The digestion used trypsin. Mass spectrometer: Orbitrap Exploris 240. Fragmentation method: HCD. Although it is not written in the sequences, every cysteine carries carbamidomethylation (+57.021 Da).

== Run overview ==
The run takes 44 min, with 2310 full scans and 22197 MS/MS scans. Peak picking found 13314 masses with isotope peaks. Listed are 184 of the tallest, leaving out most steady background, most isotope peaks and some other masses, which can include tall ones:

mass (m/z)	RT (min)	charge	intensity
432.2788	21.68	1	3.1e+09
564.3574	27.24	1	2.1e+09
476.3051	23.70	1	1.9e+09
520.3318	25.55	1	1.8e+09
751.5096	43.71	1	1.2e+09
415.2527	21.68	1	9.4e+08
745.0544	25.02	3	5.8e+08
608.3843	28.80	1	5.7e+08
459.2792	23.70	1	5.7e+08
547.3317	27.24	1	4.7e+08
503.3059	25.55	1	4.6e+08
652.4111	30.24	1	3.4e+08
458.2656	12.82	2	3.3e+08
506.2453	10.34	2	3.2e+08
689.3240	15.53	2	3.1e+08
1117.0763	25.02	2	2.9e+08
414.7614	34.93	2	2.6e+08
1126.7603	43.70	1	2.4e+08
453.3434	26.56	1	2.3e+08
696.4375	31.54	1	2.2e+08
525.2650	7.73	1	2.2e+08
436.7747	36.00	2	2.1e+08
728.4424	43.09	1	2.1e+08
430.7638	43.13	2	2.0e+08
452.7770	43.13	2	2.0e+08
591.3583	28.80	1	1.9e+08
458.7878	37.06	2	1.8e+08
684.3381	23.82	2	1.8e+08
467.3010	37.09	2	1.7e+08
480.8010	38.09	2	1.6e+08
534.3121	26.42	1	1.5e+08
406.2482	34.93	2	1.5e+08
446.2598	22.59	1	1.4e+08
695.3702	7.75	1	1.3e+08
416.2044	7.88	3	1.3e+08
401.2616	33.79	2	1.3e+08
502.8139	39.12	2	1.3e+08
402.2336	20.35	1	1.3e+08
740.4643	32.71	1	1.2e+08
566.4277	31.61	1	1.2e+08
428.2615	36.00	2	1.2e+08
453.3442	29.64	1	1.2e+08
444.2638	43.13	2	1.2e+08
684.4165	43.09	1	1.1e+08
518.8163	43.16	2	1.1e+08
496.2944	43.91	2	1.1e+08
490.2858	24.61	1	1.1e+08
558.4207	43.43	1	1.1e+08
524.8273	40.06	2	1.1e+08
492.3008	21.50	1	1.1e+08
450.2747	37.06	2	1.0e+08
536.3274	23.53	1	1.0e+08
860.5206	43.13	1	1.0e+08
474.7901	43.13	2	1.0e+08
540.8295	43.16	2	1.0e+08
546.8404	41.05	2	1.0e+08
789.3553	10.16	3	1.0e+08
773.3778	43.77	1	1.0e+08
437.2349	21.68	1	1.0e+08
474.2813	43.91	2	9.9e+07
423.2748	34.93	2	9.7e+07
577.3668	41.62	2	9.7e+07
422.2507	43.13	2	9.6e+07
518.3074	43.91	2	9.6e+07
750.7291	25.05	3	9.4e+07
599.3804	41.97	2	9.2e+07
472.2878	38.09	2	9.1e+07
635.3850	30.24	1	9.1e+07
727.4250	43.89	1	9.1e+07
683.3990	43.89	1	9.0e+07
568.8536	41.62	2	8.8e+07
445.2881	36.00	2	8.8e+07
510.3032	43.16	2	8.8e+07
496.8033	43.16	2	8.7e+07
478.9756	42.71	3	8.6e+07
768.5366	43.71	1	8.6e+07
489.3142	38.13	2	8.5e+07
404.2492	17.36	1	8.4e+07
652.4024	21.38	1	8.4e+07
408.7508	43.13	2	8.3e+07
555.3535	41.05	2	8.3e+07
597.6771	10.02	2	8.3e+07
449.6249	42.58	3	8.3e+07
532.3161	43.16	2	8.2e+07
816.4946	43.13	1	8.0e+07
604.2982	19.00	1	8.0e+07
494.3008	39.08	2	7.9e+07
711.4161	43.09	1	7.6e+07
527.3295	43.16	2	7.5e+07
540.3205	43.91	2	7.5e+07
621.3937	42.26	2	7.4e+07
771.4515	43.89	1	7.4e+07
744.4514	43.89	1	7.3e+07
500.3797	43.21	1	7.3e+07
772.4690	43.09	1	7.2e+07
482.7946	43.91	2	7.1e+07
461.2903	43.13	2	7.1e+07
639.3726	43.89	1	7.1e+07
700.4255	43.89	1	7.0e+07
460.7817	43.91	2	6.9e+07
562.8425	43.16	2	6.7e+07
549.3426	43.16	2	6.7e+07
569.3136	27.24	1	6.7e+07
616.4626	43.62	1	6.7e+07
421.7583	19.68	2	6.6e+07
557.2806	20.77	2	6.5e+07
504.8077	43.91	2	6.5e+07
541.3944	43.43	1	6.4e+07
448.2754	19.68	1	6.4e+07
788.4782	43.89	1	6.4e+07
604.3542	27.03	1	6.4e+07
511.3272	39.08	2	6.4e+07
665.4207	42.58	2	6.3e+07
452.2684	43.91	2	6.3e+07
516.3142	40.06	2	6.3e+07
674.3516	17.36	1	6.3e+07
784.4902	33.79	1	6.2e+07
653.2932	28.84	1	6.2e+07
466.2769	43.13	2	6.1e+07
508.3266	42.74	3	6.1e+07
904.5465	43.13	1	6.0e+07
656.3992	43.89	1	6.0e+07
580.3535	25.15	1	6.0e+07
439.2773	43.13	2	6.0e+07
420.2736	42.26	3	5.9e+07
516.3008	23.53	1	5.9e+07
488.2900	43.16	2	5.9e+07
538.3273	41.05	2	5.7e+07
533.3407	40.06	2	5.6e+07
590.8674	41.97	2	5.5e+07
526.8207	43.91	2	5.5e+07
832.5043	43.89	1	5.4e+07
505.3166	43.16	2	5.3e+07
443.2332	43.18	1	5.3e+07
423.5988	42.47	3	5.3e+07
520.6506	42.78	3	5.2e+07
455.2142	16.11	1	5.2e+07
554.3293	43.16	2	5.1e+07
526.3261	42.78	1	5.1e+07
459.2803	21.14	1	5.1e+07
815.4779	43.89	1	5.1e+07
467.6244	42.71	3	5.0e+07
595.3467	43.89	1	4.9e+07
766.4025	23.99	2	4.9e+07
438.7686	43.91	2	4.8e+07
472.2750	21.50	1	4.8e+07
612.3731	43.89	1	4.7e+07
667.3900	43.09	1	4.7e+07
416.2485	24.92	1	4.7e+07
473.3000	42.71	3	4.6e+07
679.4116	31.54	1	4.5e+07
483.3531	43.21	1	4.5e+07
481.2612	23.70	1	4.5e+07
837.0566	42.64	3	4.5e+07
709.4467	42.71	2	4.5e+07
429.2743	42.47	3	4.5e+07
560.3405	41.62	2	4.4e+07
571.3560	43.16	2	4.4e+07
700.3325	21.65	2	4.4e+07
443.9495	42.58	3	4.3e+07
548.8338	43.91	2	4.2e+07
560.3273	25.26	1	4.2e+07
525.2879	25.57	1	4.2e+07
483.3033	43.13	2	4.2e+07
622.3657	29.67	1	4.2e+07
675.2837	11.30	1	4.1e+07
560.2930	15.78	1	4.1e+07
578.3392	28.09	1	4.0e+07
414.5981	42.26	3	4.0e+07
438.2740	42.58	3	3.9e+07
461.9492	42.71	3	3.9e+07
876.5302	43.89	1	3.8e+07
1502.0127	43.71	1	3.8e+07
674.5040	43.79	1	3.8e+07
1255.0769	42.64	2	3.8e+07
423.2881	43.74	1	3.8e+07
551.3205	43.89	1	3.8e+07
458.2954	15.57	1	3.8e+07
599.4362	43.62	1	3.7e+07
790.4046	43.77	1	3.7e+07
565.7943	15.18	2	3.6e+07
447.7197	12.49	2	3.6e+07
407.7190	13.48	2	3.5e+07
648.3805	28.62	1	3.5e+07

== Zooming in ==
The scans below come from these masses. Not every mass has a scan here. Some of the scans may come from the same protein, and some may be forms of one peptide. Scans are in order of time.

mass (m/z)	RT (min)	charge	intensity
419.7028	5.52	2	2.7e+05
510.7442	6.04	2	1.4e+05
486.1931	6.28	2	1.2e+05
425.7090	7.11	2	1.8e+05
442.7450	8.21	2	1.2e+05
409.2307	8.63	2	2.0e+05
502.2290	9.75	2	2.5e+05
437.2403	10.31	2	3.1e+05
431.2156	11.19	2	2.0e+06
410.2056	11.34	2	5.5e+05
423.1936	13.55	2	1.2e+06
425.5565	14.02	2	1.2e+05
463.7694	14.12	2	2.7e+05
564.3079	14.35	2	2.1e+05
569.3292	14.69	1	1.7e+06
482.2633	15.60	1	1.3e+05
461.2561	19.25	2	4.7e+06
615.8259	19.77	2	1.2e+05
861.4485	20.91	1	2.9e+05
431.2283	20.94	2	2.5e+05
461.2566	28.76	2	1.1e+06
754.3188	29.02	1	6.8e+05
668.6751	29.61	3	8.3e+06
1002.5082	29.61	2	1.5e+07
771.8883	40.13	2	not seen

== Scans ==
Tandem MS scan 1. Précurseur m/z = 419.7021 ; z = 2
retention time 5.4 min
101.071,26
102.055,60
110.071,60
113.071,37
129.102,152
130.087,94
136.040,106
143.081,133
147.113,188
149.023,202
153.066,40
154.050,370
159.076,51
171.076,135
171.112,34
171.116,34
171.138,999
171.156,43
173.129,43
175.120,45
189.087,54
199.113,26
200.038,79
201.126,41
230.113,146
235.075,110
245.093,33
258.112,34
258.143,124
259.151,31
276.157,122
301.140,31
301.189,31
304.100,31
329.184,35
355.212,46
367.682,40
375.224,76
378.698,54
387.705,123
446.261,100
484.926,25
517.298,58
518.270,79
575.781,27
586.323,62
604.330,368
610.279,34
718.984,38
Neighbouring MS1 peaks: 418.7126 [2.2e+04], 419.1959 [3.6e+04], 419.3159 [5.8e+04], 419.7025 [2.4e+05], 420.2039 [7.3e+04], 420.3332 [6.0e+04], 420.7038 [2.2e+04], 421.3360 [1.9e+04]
Assigned peaks:
y1+ +K 147.113
y2+ +E 276.157
y3+ +V 375.224
y4+ +A 446.261
y5+ +A 517.298
y5++ 259.151
y6+ +S 604.330
b2+ +SM(ox) 235.075
y1-H2O+ 129.102
y1-NH3+ 130.087
y2-H2O+ 258.143
y6-H2O+ 586.323
b2-CH4SO+ 171.076
b3-H2O+ 304.100
precursor-CH4SO++ 387.705
internal SAA 230.113
internal SAAV 329.184
E immonium 102.055
Sequence: SM(ox)SAAVEK (prob. 0.99)

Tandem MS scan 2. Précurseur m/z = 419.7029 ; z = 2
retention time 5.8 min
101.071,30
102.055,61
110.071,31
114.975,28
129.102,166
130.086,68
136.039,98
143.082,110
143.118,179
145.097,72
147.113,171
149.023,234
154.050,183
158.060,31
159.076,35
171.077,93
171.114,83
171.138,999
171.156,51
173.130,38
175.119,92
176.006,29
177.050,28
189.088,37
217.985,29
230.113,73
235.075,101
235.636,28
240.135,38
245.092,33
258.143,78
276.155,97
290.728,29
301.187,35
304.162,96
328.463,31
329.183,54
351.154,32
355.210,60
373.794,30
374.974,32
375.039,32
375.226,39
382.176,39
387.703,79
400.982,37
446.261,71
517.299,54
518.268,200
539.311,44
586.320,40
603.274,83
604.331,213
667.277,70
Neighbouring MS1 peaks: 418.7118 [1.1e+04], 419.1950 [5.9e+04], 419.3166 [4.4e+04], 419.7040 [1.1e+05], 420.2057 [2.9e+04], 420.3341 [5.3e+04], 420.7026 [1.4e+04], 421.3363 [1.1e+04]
Same precursor as scan 1 and at about the same time. Recurring here: that scan's b2+, y1+, y2+, y3+, y4+, y5+ and y6+.
Assigned peaks:
y1+ +K 147.113
y2+ +E 276.155
y3+ +V 375.226
y4+ +A 446.261
y5+ +A 517.299
y6+ +S 604.331
b2+ +SM(ox) 235.075
y1-H2O+ 129.102
y1-NH3+ 130.086
y2-H2O+ 258.143
y6-H2O+ 586.320
b2-CH4SO+ 171.077
precursor-CH4SO++ 387.703
E immonium 102.055
Sequence: SM(ox)SAAVEK (prob. 0.99)

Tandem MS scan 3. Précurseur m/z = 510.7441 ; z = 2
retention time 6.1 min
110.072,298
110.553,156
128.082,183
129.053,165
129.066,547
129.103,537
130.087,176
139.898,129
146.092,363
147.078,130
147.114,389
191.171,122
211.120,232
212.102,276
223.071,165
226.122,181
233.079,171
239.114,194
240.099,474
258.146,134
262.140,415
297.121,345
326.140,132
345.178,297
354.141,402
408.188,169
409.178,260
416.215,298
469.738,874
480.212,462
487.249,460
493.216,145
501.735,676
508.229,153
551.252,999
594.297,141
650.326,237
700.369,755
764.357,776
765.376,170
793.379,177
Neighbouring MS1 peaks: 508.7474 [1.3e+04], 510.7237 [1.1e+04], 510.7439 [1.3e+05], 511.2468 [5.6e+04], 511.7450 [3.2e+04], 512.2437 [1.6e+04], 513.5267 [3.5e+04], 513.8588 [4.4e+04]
Assigned peaks:
y1+ +K 147.114
y2+ +D 262.140
y3+ +M(ox) 409.178
y4+ +A 480.212
y5+ +A 551.252
y6+ +V 650.326
y8+ +GG 764.357
y1-H2O+ 129.103
y1-NH3+ 130.087
y3-CH4SO+ 345.178
y4-CH4SO+ 416.215
y5-CH4SO+ 487.249
y8-CH4SO+ 700.369
b2-H2O+ 239.114
b2-NH3+ 240.099
b3-NH3+ 297.121
b4-NH3+ 354.141
b7-H2O+ 594.297
precursor-H2O++ 501.735
Sequence: QQGGVAAM(ox)DK (prob. 0.99)

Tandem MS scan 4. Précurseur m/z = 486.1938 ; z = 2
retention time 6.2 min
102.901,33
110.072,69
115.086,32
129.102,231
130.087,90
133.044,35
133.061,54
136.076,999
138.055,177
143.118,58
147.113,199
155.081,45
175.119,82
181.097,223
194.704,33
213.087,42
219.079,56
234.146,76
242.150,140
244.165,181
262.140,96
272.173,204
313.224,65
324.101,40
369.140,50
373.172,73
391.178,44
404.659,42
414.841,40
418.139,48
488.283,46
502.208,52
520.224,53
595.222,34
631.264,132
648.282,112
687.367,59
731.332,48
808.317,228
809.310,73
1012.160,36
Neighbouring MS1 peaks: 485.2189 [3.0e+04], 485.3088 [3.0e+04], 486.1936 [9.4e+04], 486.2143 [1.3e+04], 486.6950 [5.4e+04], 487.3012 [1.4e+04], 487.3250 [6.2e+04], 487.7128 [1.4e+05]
Assigned peaks:
y1+ +K 147.113
y2+ +D 262.140
y3+ +E 391.178
y4+ +E 520.224
y5+ +Q 648.282
y6+ +C 808.317
y6++ 404.659
b2+ +YC 324.101
y1-H2O+ 129.102
y1-NH3+ 130.087
y3-H2O+ 373.172
internal CQE 418.139
C(cam) immonium 133.044
Y immonium 136.076
Sequence: YCQEEDK (prob. 0.99)

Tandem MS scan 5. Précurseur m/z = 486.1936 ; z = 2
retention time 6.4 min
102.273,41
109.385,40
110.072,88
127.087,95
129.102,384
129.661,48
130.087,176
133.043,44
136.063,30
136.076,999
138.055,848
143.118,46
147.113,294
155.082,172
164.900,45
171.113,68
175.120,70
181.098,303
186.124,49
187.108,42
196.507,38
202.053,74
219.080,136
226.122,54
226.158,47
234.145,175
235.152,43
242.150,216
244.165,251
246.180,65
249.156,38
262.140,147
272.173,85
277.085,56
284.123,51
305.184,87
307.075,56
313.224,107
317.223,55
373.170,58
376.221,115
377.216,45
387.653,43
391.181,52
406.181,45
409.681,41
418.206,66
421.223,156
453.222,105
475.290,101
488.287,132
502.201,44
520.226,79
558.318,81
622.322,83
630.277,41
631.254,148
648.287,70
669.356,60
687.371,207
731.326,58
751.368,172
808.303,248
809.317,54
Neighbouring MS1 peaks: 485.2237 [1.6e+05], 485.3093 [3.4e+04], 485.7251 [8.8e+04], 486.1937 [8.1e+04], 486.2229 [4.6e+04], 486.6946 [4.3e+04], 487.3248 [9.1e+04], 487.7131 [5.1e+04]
The same precursor as scan 4 and at about the same time. Shared peaks include that scan's y1+, y2+, y3+, y4+, y5+ and y6+.
Assigned peaks:
y1+ +K 147.113
y2+ +D 262.140
y3+ +E 391.181
y4+ +E 520.226
y5+ +Q 648.287
y6+ +C 808.303
y1-H2O+ 129.102
y1-NH3+ 130.087
y3-H2O+ 373.170
y5-H2O+ 630.277
y5-NH3+ 631.254
C(cam) immonium 133.043
Y immonium 136.076
Sequence: YCQEEDK (prob. 0.99)
Further peaks fit a co-eluting peptide: AM(ox)EM(ox)VAASK, charge 2, m/z 485.22; its peaks: b2+ 219.080, y2+ 234.145, y3+ 305.184, y4+ 376.221, y5+ 475.290, y6+ 622.322, y7+ 751.368

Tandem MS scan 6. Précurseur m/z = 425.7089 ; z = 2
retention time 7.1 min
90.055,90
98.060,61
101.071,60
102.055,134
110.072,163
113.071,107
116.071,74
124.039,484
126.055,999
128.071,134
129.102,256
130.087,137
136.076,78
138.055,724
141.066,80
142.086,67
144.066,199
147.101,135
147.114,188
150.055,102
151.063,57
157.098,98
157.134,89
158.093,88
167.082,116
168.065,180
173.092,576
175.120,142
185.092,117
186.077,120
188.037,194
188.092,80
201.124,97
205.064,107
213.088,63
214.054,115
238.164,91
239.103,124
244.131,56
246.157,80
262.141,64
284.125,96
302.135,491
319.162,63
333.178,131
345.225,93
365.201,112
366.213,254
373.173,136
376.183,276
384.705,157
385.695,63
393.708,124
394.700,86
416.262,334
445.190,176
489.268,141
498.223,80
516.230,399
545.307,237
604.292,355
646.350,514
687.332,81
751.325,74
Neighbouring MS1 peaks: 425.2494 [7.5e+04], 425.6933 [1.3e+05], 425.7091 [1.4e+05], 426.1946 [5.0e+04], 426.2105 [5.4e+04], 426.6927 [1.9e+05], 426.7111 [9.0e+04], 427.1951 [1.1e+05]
Assigned peaks:
y1+ +R 175.120
y2+ +A 246.157
y3+ +V 345.225
y4+ +A 416.262
y5+ +E 545.307
y6+ +T 646.350
b2+ +GM(ox) 205.064
y1-NH3+ 158.093
b2-CH4SO+ 141.066
precursor-CH4SO++ 393.708
E immonium 102.055
Sequence: GM(ox)TEAVAR (prob. 0.90)
Further peaks fit a co-eluting peptide: TM(ox)DIGGDK, charge 2, m/z 426.69; its peaks: y1+ 147.114, y2+ 262.141, y3+ 319.162, y4+ 376.183, y5+ 489.268, y6+ 604.292, y7+ 751.325

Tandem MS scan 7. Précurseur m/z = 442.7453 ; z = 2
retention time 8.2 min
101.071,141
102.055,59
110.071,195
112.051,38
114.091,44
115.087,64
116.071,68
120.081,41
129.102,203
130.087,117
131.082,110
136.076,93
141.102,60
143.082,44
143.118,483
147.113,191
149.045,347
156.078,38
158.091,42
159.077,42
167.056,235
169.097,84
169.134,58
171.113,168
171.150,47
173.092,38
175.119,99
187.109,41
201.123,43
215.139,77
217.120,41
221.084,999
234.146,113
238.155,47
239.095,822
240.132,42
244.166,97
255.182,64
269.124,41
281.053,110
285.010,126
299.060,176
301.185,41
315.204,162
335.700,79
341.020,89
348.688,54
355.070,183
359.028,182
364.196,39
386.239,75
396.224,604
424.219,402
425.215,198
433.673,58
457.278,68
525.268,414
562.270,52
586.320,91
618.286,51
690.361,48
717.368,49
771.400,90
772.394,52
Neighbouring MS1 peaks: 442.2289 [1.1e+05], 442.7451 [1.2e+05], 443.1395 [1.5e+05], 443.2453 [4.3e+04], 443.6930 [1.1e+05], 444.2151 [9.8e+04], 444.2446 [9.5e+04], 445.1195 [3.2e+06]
Assigned peaks:
y1+ +K 147.113
y3+ +PA 315.204
y4+ +A 386.239
y5+ +A 457.278
y6+ +E 586.320
y8+ +GQ 771.400
b2+ +LG 171.113
y1-H2O+ 129.102
y1-NH3+ 130.087
y2-NH3+ 201.123
y7-H2O++ 348.688
a2+ 143.118
Q immonium 101.071
E immonium 102.055
Sequence: LGQEAAPAK (prob. 0.99)

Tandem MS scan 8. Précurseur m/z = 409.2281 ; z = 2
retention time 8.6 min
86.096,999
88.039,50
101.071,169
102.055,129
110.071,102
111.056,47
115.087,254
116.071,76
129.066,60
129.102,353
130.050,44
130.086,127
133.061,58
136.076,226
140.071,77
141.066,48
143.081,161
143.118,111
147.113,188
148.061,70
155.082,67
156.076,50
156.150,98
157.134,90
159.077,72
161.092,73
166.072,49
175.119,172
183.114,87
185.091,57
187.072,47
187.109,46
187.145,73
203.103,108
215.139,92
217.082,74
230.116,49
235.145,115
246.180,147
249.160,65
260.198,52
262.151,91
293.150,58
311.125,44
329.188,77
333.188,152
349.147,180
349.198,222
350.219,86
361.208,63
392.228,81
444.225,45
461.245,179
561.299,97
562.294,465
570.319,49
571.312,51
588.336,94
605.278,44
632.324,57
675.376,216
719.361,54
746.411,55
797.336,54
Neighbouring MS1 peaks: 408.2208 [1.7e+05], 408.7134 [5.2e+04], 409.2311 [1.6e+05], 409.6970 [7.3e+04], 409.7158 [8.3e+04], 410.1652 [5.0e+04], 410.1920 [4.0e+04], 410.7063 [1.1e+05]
Assigned peaks:
y1+ +R 175.119
y2+ +S 262.151
y3+ +A 333.188
y4+ +Q 461.245
y5+ +T 562.294
y6+ +L 675.376
y7+ +A 746.411
b2+ +AA 143.081
y4-NH3+ 444.225
y6-H2O++ 329.188
a2+ 115.087
L/I immonium 86.096
Q immonium 101.071
Sequence: AALTQASR (prob. 0.99)

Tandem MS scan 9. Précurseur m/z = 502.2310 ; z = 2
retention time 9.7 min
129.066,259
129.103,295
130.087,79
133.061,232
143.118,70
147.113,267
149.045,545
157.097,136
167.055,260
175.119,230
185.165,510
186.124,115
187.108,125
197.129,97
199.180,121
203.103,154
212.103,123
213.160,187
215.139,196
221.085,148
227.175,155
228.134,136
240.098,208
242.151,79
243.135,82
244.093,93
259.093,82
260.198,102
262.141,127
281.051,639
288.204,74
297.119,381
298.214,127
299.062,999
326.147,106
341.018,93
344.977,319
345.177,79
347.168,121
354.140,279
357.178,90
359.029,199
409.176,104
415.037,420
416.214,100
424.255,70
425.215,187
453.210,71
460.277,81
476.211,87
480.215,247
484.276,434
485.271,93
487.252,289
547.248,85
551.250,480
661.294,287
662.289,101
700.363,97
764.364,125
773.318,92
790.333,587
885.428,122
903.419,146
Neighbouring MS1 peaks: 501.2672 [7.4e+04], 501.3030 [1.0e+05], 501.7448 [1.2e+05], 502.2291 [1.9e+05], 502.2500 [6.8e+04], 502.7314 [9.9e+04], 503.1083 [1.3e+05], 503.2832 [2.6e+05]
Against scan 3, the neutral mass is about 17.03 Da lighter. Shared peaks include scan 3's y1+, y2+, y3+, y4+, y5+ and y8+.
Assigned peaks:
y1+ +K 147.113
y2+ +D 262.141
y3+ +M(ox) 409.176
y4+ +A 480.215
y5+ +A 551.250
y8+ +GGV 764.364
b2+ +(pyro)-QQ 240.098
b3+ +G 297.119
b4+ +G 354.140
b5+ +V 453.210
y1-H2O+ 129.103
y1-NH3+ 130.087
y3-CH4SO+ 345.177
y4-CH4SO+ 416.214
y5-CH4SO+ 487.252
y8-CH4SO+ 700.363
a2+ 212.103
a4+ 326.147
a5+ 425.215
Sequence: (pyro)-QQGGVAAM(ox)DK (prob. 0.99)
Further peaks fit a co-eluting peptide: VLENAEGDR, charge 2, m/z 501.74; its peaks: y1+ 175.119, b2+ 213.160, y3+ 347.168, y4+ 476.211, y5+ 547.248, y6+ 661.294, y7+ 790.333, y8+ 903.419

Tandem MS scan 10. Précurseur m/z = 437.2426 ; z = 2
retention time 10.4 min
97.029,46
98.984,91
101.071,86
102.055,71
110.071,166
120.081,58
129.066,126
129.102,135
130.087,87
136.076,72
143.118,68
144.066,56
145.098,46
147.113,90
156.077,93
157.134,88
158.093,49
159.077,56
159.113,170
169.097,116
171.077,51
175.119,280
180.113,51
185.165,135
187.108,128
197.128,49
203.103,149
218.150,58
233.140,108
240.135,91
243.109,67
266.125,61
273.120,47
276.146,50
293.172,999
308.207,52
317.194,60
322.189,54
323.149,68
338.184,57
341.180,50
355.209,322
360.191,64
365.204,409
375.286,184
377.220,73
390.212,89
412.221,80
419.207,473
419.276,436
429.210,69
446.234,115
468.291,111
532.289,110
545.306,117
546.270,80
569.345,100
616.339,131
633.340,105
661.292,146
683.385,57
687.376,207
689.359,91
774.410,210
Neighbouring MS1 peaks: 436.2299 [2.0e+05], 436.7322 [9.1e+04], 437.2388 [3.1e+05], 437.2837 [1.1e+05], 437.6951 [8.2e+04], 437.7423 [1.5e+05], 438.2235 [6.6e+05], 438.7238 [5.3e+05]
Assigned peaks:
y1+ +R 175.119
y3+ +AA 317.194
y4+ +E 446.234
y5+ +V 545.306
y6+ +A 616.339
y7+ +A 687.376
y8+ +S 774.410
b2+ +VS 187.108
y1-NH3+ 158.093
y4-NH3+ 429.210
b2-H2O+ 169.097
b3-H2O+ 240.135
a2+ 159.113
E immonium 102.055
Sequence: VSAAVEAAR (prob. 0.99)
Further peaks fit a co-eluting peptide: AGNTLPM(ox)R, charge 2, m/z 438.22; its peaks: b2+ 129.066, b3+ 243.109, y3+ 419.207, y4+ 532.289, y5+ 633.340

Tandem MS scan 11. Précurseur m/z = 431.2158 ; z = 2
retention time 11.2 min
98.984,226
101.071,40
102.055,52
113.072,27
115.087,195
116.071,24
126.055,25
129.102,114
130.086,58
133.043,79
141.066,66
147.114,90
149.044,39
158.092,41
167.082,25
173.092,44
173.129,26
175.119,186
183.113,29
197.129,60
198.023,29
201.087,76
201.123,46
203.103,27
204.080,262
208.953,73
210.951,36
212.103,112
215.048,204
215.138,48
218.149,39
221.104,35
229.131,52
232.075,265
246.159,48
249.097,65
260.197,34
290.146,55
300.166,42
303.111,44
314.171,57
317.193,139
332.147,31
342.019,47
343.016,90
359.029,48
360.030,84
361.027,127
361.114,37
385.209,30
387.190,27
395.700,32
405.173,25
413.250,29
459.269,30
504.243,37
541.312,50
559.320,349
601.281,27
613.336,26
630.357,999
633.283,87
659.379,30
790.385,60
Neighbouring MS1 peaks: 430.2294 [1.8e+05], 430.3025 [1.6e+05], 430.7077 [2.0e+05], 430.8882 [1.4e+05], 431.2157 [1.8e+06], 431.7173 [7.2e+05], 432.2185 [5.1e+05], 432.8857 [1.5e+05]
Assigned peaks:
y1+ +R 175.119
y2+ +A 246.159
y3+ +A 317.193
y5+ +EL 559.320
y6+ +A 630.357
y7+ +C 790.385
y7++ 395.700
b2+ +AC 232.075
b3+ +A 303.111
y1-NH3+ 158.092
y2-NH3+ 229.131
y3-NH3+ 300.166
y4-NH3+ 413.250
y5-H2O+ 541.312
y6-NH3+ 613.336
y7-NH3++ 387.190
a2+ 204.080
internal AE-CO 173.092
internal AE 201.087
internal AEL 314.171
internal AELA 385.209
E immonium 102.055
C(cam) immonium 133.043
Sequence: ACAELAAR (prob. 0.99)

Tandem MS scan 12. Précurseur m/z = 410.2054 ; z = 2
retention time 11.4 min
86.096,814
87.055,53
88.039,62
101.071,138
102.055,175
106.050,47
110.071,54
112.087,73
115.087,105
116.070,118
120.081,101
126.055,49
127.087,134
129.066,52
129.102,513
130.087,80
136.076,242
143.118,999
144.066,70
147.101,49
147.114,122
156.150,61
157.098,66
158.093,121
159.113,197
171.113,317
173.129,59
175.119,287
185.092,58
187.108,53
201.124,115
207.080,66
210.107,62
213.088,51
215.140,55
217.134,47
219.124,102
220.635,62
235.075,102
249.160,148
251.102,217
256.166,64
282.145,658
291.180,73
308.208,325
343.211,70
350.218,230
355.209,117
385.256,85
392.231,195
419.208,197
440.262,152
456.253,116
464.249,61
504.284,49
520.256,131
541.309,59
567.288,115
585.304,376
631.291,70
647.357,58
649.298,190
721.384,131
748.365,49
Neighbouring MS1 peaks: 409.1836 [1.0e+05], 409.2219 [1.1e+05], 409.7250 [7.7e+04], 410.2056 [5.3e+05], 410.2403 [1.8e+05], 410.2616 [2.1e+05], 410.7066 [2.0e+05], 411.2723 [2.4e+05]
Assigned peaks:
y1+ +R 175.119
y3+ +PM(ox) 419.208
y4+ +T 520.256
y5+ +E 649.298
b2+ +GL 171.113
y1-NH3+ 158.093
y3-CH4SO+ 355.209
y5-CH4SO+ 585.304
y5-H2O+ 631.291
b3-H2O+ 282.145
a2+ 143.118
L/I immonium 86.096
E immonium 102.055
R-NH3 immonium 112.087
Sequence: GLETPM(ox)R (prob. 0.95)

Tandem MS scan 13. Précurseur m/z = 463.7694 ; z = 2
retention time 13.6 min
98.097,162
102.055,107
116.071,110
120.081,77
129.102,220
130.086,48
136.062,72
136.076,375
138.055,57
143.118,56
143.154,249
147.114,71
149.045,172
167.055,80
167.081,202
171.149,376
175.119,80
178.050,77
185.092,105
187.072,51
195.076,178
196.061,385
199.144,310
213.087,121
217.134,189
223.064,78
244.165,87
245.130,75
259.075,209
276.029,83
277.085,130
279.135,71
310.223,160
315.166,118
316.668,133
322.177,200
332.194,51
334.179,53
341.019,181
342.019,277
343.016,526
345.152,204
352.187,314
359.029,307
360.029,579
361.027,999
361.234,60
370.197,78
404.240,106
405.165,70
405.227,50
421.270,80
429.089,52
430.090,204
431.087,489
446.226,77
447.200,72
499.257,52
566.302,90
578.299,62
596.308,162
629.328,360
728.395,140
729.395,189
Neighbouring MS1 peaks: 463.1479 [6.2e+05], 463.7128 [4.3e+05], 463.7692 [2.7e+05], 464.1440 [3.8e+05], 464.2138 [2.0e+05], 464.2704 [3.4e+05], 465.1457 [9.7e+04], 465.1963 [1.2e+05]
Assigned peaks:
y1+ +K 147.114
y3+ +GQ 332.194
y6+ +PAE 629.328
y6++ 315.166
y7+ +V 728.395
b2+ +VV 199.144
y1-H2O+ 129.102
y1-NH3+ 130.086
y8-H2O++ 405.227
a2+ 171.149
E immonium 102.055
Sequence: VVVPAEGQK (prob. 0.90)

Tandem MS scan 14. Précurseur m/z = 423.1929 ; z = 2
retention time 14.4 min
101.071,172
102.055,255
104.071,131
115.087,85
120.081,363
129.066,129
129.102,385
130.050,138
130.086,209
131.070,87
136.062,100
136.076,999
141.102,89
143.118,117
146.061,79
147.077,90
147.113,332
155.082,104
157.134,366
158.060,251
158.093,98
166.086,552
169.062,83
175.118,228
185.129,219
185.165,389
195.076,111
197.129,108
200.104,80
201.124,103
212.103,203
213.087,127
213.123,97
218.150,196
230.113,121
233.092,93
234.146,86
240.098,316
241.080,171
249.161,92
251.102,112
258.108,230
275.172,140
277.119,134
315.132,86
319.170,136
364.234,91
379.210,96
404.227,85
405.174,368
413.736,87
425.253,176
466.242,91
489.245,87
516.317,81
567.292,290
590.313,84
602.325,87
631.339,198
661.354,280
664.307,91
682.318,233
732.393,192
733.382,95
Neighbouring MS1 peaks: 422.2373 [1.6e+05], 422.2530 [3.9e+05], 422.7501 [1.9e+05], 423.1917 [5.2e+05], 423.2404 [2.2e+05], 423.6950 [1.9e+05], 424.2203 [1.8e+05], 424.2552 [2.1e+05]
Assigned peaks:
y1+ +R 175.118
y3+ +SG 319.170
y4+ +F 466.242
y5+ +T 567.292
y6+ +D 682.318
y1-NH3+ 158.093
y6-H2O+ 664.307
a2+ 251.102
F immonium 120.081
Y immonium 136.076
Sequence: YDTFSGR (prob. 0.99)

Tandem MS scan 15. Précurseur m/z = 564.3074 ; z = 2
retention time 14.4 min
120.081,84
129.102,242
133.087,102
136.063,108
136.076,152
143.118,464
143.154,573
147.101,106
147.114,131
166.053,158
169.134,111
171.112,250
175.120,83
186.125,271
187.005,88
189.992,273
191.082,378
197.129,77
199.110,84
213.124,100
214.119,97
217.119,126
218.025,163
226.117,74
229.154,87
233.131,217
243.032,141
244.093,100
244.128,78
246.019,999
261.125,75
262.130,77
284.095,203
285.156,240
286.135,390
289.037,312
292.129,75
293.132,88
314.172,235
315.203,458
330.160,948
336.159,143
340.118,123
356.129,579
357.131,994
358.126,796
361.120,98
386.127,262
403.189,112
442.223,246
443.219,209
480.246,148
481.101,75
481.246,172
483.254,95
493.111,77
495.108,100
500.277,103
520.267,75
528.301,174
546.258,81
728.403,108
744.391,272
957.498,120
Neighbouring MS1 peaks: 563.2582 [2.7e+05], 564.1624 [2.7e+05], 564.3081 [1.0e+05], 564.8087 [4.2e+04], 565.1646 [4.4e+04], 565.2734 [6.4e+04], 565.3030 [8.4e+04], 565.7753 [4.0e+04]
Assigned peaks:
y1+ +K 147.114
y3+ +PA 315.203
y7+ 744.391
y9+ +NV 957.498
b2+ +AV 171.112
b3+ +N 285.156
y1-H2O+ 129.102
y10-NH3++ 520.267
a2+ 143.118
Sequence: AVNVSDQVPAK (prob. 0.90)

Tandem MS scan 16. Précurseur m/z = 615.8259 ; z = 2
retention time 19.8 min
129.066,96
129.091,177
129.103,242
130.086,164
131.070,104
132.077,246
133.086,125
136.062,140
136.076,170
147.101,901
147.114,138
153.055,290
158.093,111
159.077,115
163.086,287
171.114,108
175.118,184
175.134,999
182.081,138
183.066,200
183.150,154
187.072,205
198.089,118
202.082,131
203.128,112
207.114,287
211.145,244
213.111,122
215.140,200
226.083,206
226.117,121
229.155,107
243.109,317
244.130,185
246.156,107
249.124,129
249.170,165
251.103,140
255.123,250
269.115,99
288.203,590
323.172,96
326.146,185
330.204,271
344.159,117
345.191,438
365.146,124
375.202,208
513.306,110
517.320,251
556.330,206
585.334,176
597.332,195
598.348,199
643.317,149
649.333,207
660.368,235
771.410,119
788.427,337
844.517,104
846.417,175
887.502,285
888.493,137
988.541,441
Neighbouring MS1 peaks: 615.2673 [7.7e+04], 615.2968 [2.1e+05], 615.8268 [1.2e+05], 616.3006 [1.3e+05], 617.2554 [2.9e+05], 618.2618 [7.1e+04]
Assigned peaks:
y1+ +R 175.118
y2+ +I 288.203
y6+ 660.368
y7+ +Q 788.427
y8+ +V 887.502
y9+ +T 988.541
b2+ +NQ 243.109
b3+ +T 344.159
y1-NH3+ 158.093
b2-NH3+ 226.083
b3-H2O+ 326.146
Sequence: NQTVQSVADIR (prob. 0.99)

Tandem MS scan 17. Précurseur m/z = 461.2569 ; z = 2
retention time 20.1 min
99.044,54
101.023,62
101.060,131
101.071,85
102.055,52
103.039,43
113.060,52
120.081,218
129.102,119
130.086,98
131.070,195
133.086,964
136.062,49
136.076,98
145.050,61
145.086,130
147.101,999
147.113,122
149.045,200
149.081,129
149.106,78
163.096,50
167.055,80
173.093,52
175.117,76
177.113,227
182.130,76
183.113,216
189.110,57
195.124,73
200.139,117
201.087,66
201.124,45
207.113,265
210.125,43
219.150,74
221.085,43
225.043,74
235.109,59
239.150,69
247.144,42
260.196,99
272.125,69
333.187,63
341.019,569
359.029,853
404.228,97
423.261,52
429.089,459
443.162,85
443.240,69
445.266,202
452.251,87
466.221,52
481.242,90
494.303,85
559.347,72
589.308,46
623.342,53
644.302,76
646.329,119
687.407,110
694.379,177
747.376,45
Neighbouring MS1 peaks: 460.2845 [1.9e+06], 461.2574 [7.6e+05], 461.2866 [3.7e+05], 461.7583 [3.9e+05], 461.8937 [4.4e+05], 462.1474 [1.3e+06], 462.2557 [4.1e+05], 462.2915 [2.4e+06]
Assigned peaks:
y1+ +K 147.113
y2+ +L 260.196
y3+ +Y 423.261
y4+ +A 494.303
y5+ +E 623.342
y6+ +A 694.379
y1-H2O+ 129.102
y1-NH3+ 130.086
b2-H2O+ 210.125
b5-H2O+ 481.242
b6-H2O+ 644.302
a1+ 101.071
a2+ 200.139
precursor-H2O++ 452.251
E immonium 102.055
Y immonium 136.076
Sequence: QVAEAYLK (prob. 0.90)

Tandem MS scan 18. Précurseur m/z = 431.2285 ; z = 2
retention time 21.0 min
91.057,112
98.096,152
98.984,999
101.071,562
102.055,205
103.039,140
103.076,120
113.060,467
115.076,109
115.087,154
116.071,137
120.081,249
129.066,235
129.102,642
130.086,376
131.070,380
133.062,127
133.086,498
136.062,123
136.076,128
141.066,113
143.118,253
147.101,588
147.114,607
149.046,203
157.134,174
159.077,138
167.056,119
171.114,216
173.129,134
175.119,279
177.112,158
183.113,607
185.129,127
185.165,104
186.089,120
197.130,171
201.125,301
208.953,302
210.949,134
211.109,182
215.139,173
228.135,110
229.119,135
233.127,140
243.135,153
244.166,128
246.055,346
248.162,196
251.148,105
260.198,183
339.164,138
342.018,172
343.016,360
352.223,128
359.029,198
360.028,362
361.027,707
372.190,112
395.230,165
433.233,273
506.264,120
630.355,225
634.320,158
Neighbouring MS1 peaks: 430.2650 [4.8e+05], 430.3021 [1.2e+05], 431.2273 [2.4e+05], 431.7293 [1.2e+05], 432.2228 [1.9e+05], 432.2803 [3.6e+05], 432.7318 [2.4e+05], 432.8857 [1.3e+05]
Assigned peaks:
y1+ +K 147.114
y2+ +T 248.162
y3+ +F 395.230
b2+ +(pyro)-QV 211.109
b3+ +Q 339.164
y1-H2O+ 129.102
y1-NH3+ 130.086
y4-NH3+ 506.264
y5-NH3+ 634.320
a2+ 183.113
Q immonium 101.071
F immonium 120.081
Sequence: (pyro)-QVQQFTK (prob. 0.98)

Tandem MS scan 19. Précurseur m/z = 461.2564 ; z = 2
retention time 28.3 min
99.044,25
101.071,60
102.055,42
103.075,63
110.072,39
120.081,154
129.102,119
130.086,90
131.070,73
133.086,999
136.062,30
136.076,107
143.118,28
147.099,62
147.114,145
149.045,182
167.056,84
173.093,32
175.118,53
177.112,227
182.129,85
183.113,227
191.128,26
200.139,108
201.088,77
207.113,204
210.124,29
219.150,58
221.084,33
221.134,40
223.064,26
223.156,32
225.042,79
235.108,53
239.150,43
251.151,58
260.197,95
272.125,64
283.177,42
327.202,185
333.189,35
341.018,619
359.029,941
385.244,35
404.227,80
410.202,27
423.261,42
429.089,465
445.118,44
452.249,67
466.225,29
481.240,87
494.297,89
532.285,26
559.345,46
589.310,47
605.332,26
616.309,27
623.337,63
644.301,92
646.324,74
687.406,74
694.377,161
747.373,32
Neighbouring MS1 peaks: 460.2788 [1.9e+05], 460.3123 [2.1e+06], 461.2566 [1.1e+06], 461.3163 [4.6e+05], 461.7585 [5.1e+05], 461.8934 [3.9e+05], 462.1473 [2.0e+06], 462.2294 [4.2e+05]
The same precursor as scan 17, but 8 min later. The peaks in common include that scan's y1+, y2+, y3+, y4+, y5+ and y6+.
Assigned peaks:
y1+ +K 147.114
y2+ +L 260.197
y3+ +Y 423.261
y4+ +A 494.297
y5+ +E 623.337
y6+ +A 694.377
y1-H2O+ 129.102
y1-NH3+ 130.086
y5-H2O+ 605.332
b2-H2O+ 210.124
b4-H2O+ 410.202
b5-H2O+ 481.240
b6-H2O+ 644.301
a1+ 101.071
a2+ 200.139
precursor-H2O++ 452.249
E immonium 102.055
Y immonium 136.076
Sequence: QVAEAYLK (prob. 0.99)

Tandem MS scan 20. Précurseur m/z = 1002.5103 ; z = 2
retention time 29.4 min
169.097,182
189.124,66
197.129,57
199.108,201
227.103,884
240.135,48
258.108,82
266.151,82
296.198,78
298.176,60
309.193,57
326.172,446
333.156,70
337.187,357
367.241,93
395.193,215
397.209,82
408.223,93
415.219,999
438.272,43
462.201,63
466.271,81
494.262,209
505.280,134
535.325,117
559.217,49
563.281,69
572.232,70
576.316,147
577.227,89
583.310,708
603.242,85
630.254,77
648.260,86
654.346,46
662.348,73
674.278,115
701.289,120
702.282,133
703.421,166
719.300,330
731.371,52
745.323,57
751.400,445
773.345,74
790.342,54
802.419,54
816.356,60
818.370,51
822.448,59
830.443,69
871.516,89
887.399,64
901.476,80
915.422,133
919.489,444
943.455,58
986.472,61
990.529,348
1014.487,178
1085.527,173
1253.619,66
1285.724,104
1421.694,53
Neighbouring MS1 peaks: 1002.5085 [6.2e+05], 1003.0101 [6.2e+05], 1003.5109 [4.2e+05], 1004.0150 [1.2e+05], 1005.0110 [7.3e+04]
Assigned peaks:
y2+ +VA 189.124
y4+ +PE 415.219
y6+ +PA 583.310
y7+ +A 654.346
y8+ +P 751.400
y10+ +PA 919.489
y11+ +A 990.529
y14+ +PVV 1285.724
b3+ +FGQ 333.156
b4+ +E 462.201
b5+ +D 577.227
b6+ +A 648.260
b7+ +A 719.300
b8+ +P 816.356
b9+ +V 915.422
b10+ +V 1014.487
b11+ +A 1085.527
b13+ +PA 1253.619
y4-H2O+ 397.209
y10-H2O+ 901.476
b5-H2O+ 559.217
b6-H2O+ 630.254
b7-H2O+ 701.289
internal AP 169.097
internal PV 197.129
internal PE-CO 199.108
internal PE 227.103
internal AAP 240.135
internal QE 258.108
internal PAP 266.151
internal PVV 296.198
internal PEV 326.172
internal APAP 337.187
internal PAPE 395.193
internal PAPEV 494.262
internal PAPAPA 505.280
internal PVVAPA 535.325
internal PAPAPE 563.281
Sequence: FGQEDAAPVVAPAPAPAPEVA (prob. 0.99)

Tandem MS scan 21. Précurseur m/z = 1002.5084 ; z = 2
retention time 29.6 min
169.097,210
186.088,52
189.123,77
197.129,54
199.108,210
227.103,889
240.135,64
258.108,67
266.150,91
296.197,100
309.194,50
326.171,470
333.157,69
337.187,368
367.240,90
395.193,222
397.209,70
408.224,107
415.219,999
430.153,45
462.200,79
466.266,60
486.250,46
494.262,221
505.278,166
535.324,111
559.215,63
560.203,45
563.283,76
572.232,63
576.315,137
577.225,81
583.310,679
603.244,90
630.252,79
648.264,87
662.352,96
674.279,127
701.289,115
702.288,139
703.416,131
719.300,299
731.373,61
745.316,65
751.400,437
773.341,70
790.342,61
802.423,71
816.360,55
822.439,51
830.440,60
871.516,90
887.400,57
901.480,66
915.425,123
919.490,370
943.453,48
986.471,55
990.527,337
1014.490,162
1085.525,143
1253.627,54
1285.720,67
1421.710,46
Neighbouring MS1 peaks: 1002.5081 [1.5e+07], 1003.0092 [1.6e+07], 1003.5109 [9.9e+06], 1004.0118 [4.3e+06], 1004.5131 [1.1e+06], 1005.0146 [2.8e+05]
Same precursor as scan 20 and at about the same time. Recurring here: scan 20's b13+, y2+, y4+, y6+, y8+, y10+, y11+ and y14+.
Assigned peaks:
y2+ +VA 189.123
y4+ +PE 415.219
y6+ +PA 583.310
y8+ +PA 751.400
y9+ +A 822.439
y10+ +P 919.490
y11+ +A 990.527
y14+ +PVV 1285.720
b3+ +FGQ 333.157
b4+ +E 462.200
b5+ +D 577.225
b6+ +A 648.264
b7+ +A 719.300
b8+ +P 816.360
b9+ +V 915.425
b10+ +V 1014.490
b11+ +A 1085.525
b13+ +PA 1253.627
b15+ +PA 1421.710
y4-H2O+ 397.209
y10-H2O+ 901.480
b5-H2O+ 559.215
b5-NH3+ 560.203
b6-H2O+ 630.252
b7-H2O+ 701.289
internal AP 169.097
internal GQ 186.088
internal PV 197.129
internal PE-CO 199.108
internal PE 227.103
internal AAP 240.135
internal QE 258.108
internal PAP 266.150
internal PVV 296.197
internal PEV 326.171
internal APAP 337.187
internal PAPE 395.193
internal PAPEV 494.262
internal PAPAPA 505.278
internal PVVAPA 535.324
internal PAPAPE 563.283
Sequence: FGQEDAAPVVAPAPAPAPEVA (prob. 0.99)

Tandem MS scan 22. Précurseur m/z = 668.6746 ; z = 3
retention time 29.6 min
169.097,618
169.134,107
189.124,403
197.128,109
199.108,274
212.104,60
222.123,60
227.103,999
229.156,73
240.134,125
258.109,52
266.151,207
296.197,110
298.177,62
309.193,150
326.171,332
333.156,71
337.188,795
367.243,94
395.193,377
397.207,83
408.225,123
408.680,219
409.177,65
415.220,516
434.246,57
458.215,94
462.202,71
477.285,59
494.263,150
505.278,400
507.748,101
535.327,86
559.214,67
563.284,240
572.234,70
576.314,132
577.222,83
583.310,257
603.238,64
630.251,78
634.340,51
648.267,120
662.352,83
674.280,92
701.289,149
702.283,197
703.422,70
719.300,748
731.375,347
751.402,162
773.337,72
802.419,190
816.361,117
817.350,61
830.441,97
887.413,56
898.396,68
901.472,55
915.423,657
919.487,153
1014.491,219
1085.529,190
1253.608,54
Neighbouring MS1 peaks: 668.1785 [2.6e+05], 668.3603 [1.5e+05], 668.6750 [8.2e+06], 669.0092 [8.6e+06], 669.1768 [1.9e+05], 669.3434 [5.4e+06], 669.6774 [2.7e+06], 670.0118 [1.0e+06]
The same neutral mass as scan 21, at another charge and at about the same time. Recurring here: scan 21's b10+, b11+, b13+, y2+, y4+, y6+, y8+ and y10+.
Assigned peaks:
y2+ +VA 189.124
y4+ +PE 415.220
y6+ +PA 583.310
y8+ +PA 751.402
y10+ +PA 919.487
b3+ +FGQ 333.156
b4+ +E 462.202
b5+ +D 577.222
b6+ +A 648.267
b7+ +A 719.300
b8+ +P 816.361
b9+ +V 915.423
b10+ +V 1014.491
b11+ +A 1085.529
b13+ +PA 1253.608
y4-H2O+ 397.207
y10-H2O+ 901.472
b5-H2O+ 559.214
b6-H2O+ 630.251
b7-H2O+ 701.289
b9-NH3+ 898.396
internal AAP 240.134
internal DAA 258.109
internal PAP 266.151
internal PVV 296.197
internal PEV 326.171
internal APAP 337.188
internal PAPE 395.193
internal PAPEV 494.263
internal PAPAPA 505.278
internal PVVAPA 535.327
internal PAPAPE 563.284
Sequence: FGQEDAAPVVAPAPAPAPEVA (prob. 0.99)

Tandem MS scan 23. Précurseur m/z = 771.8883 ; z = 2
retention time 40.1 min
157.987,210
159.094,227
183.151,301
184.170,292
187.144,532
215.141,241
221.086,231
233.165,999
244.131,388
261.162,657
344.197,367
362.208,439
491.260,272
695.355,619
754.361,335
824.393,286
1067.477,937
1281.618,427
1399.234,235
Assigned peaks:
y4+ 491.260
y6+ +FG 695.355
y7+ +E 824.393
y9+ +DQ 1067.477
y11+ +TI 1281.618
b2+ +LF 261.162
b3+ +T 362.208
b3-H2O+ 344.197
a2+ 233.165
W immonium 159.094
Sequence: LFTIDQEFGGWTK with an M+1 precursor (prob. 0.99)

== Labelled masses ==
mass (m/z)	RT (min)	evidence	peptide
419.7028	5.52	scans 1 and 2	SM(ox)SAAVEK
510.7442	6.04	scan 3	QQGGVAAM(ox)DK
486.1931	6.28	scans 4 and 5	YCQEEDK
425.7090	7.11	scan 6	GM(ox)TEAVAR
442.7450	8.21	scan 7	LGQEAAPAK
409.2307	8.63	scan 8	AALTQASR
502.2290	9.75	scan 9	(pyro)-QQGGVAAM(ox)DK
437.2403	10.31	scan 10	VSAAVEAAR
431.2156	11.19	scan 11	ACAELAAR
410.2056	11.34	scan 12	GLETPM(ox)R
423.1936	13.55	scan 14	YDTFSGR
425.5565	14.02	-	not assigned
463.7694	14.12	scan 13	VVVPAEGQK
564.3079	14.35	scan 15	AVNVSDQVPAK
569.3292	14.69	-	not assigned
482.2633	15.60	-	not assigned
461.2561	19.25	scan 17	QVAEAYLK
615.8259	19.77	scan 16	NQTVQSVADIR
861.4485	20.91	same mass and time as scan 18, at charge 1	(pyro)-QVQQFTK
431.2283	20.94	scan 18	(pyro)-QVQQFTK
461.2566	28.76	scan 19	QVAEAYLK
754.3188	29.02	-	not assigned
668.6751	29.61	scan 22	FGQEDAAPVVAPAPAPAPEVA
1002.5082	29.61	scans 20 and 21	FGQEDAAPVVAPAPAPAPEVA
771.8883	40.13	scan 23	LFTIDQEFGGWTK with an M+1 precursor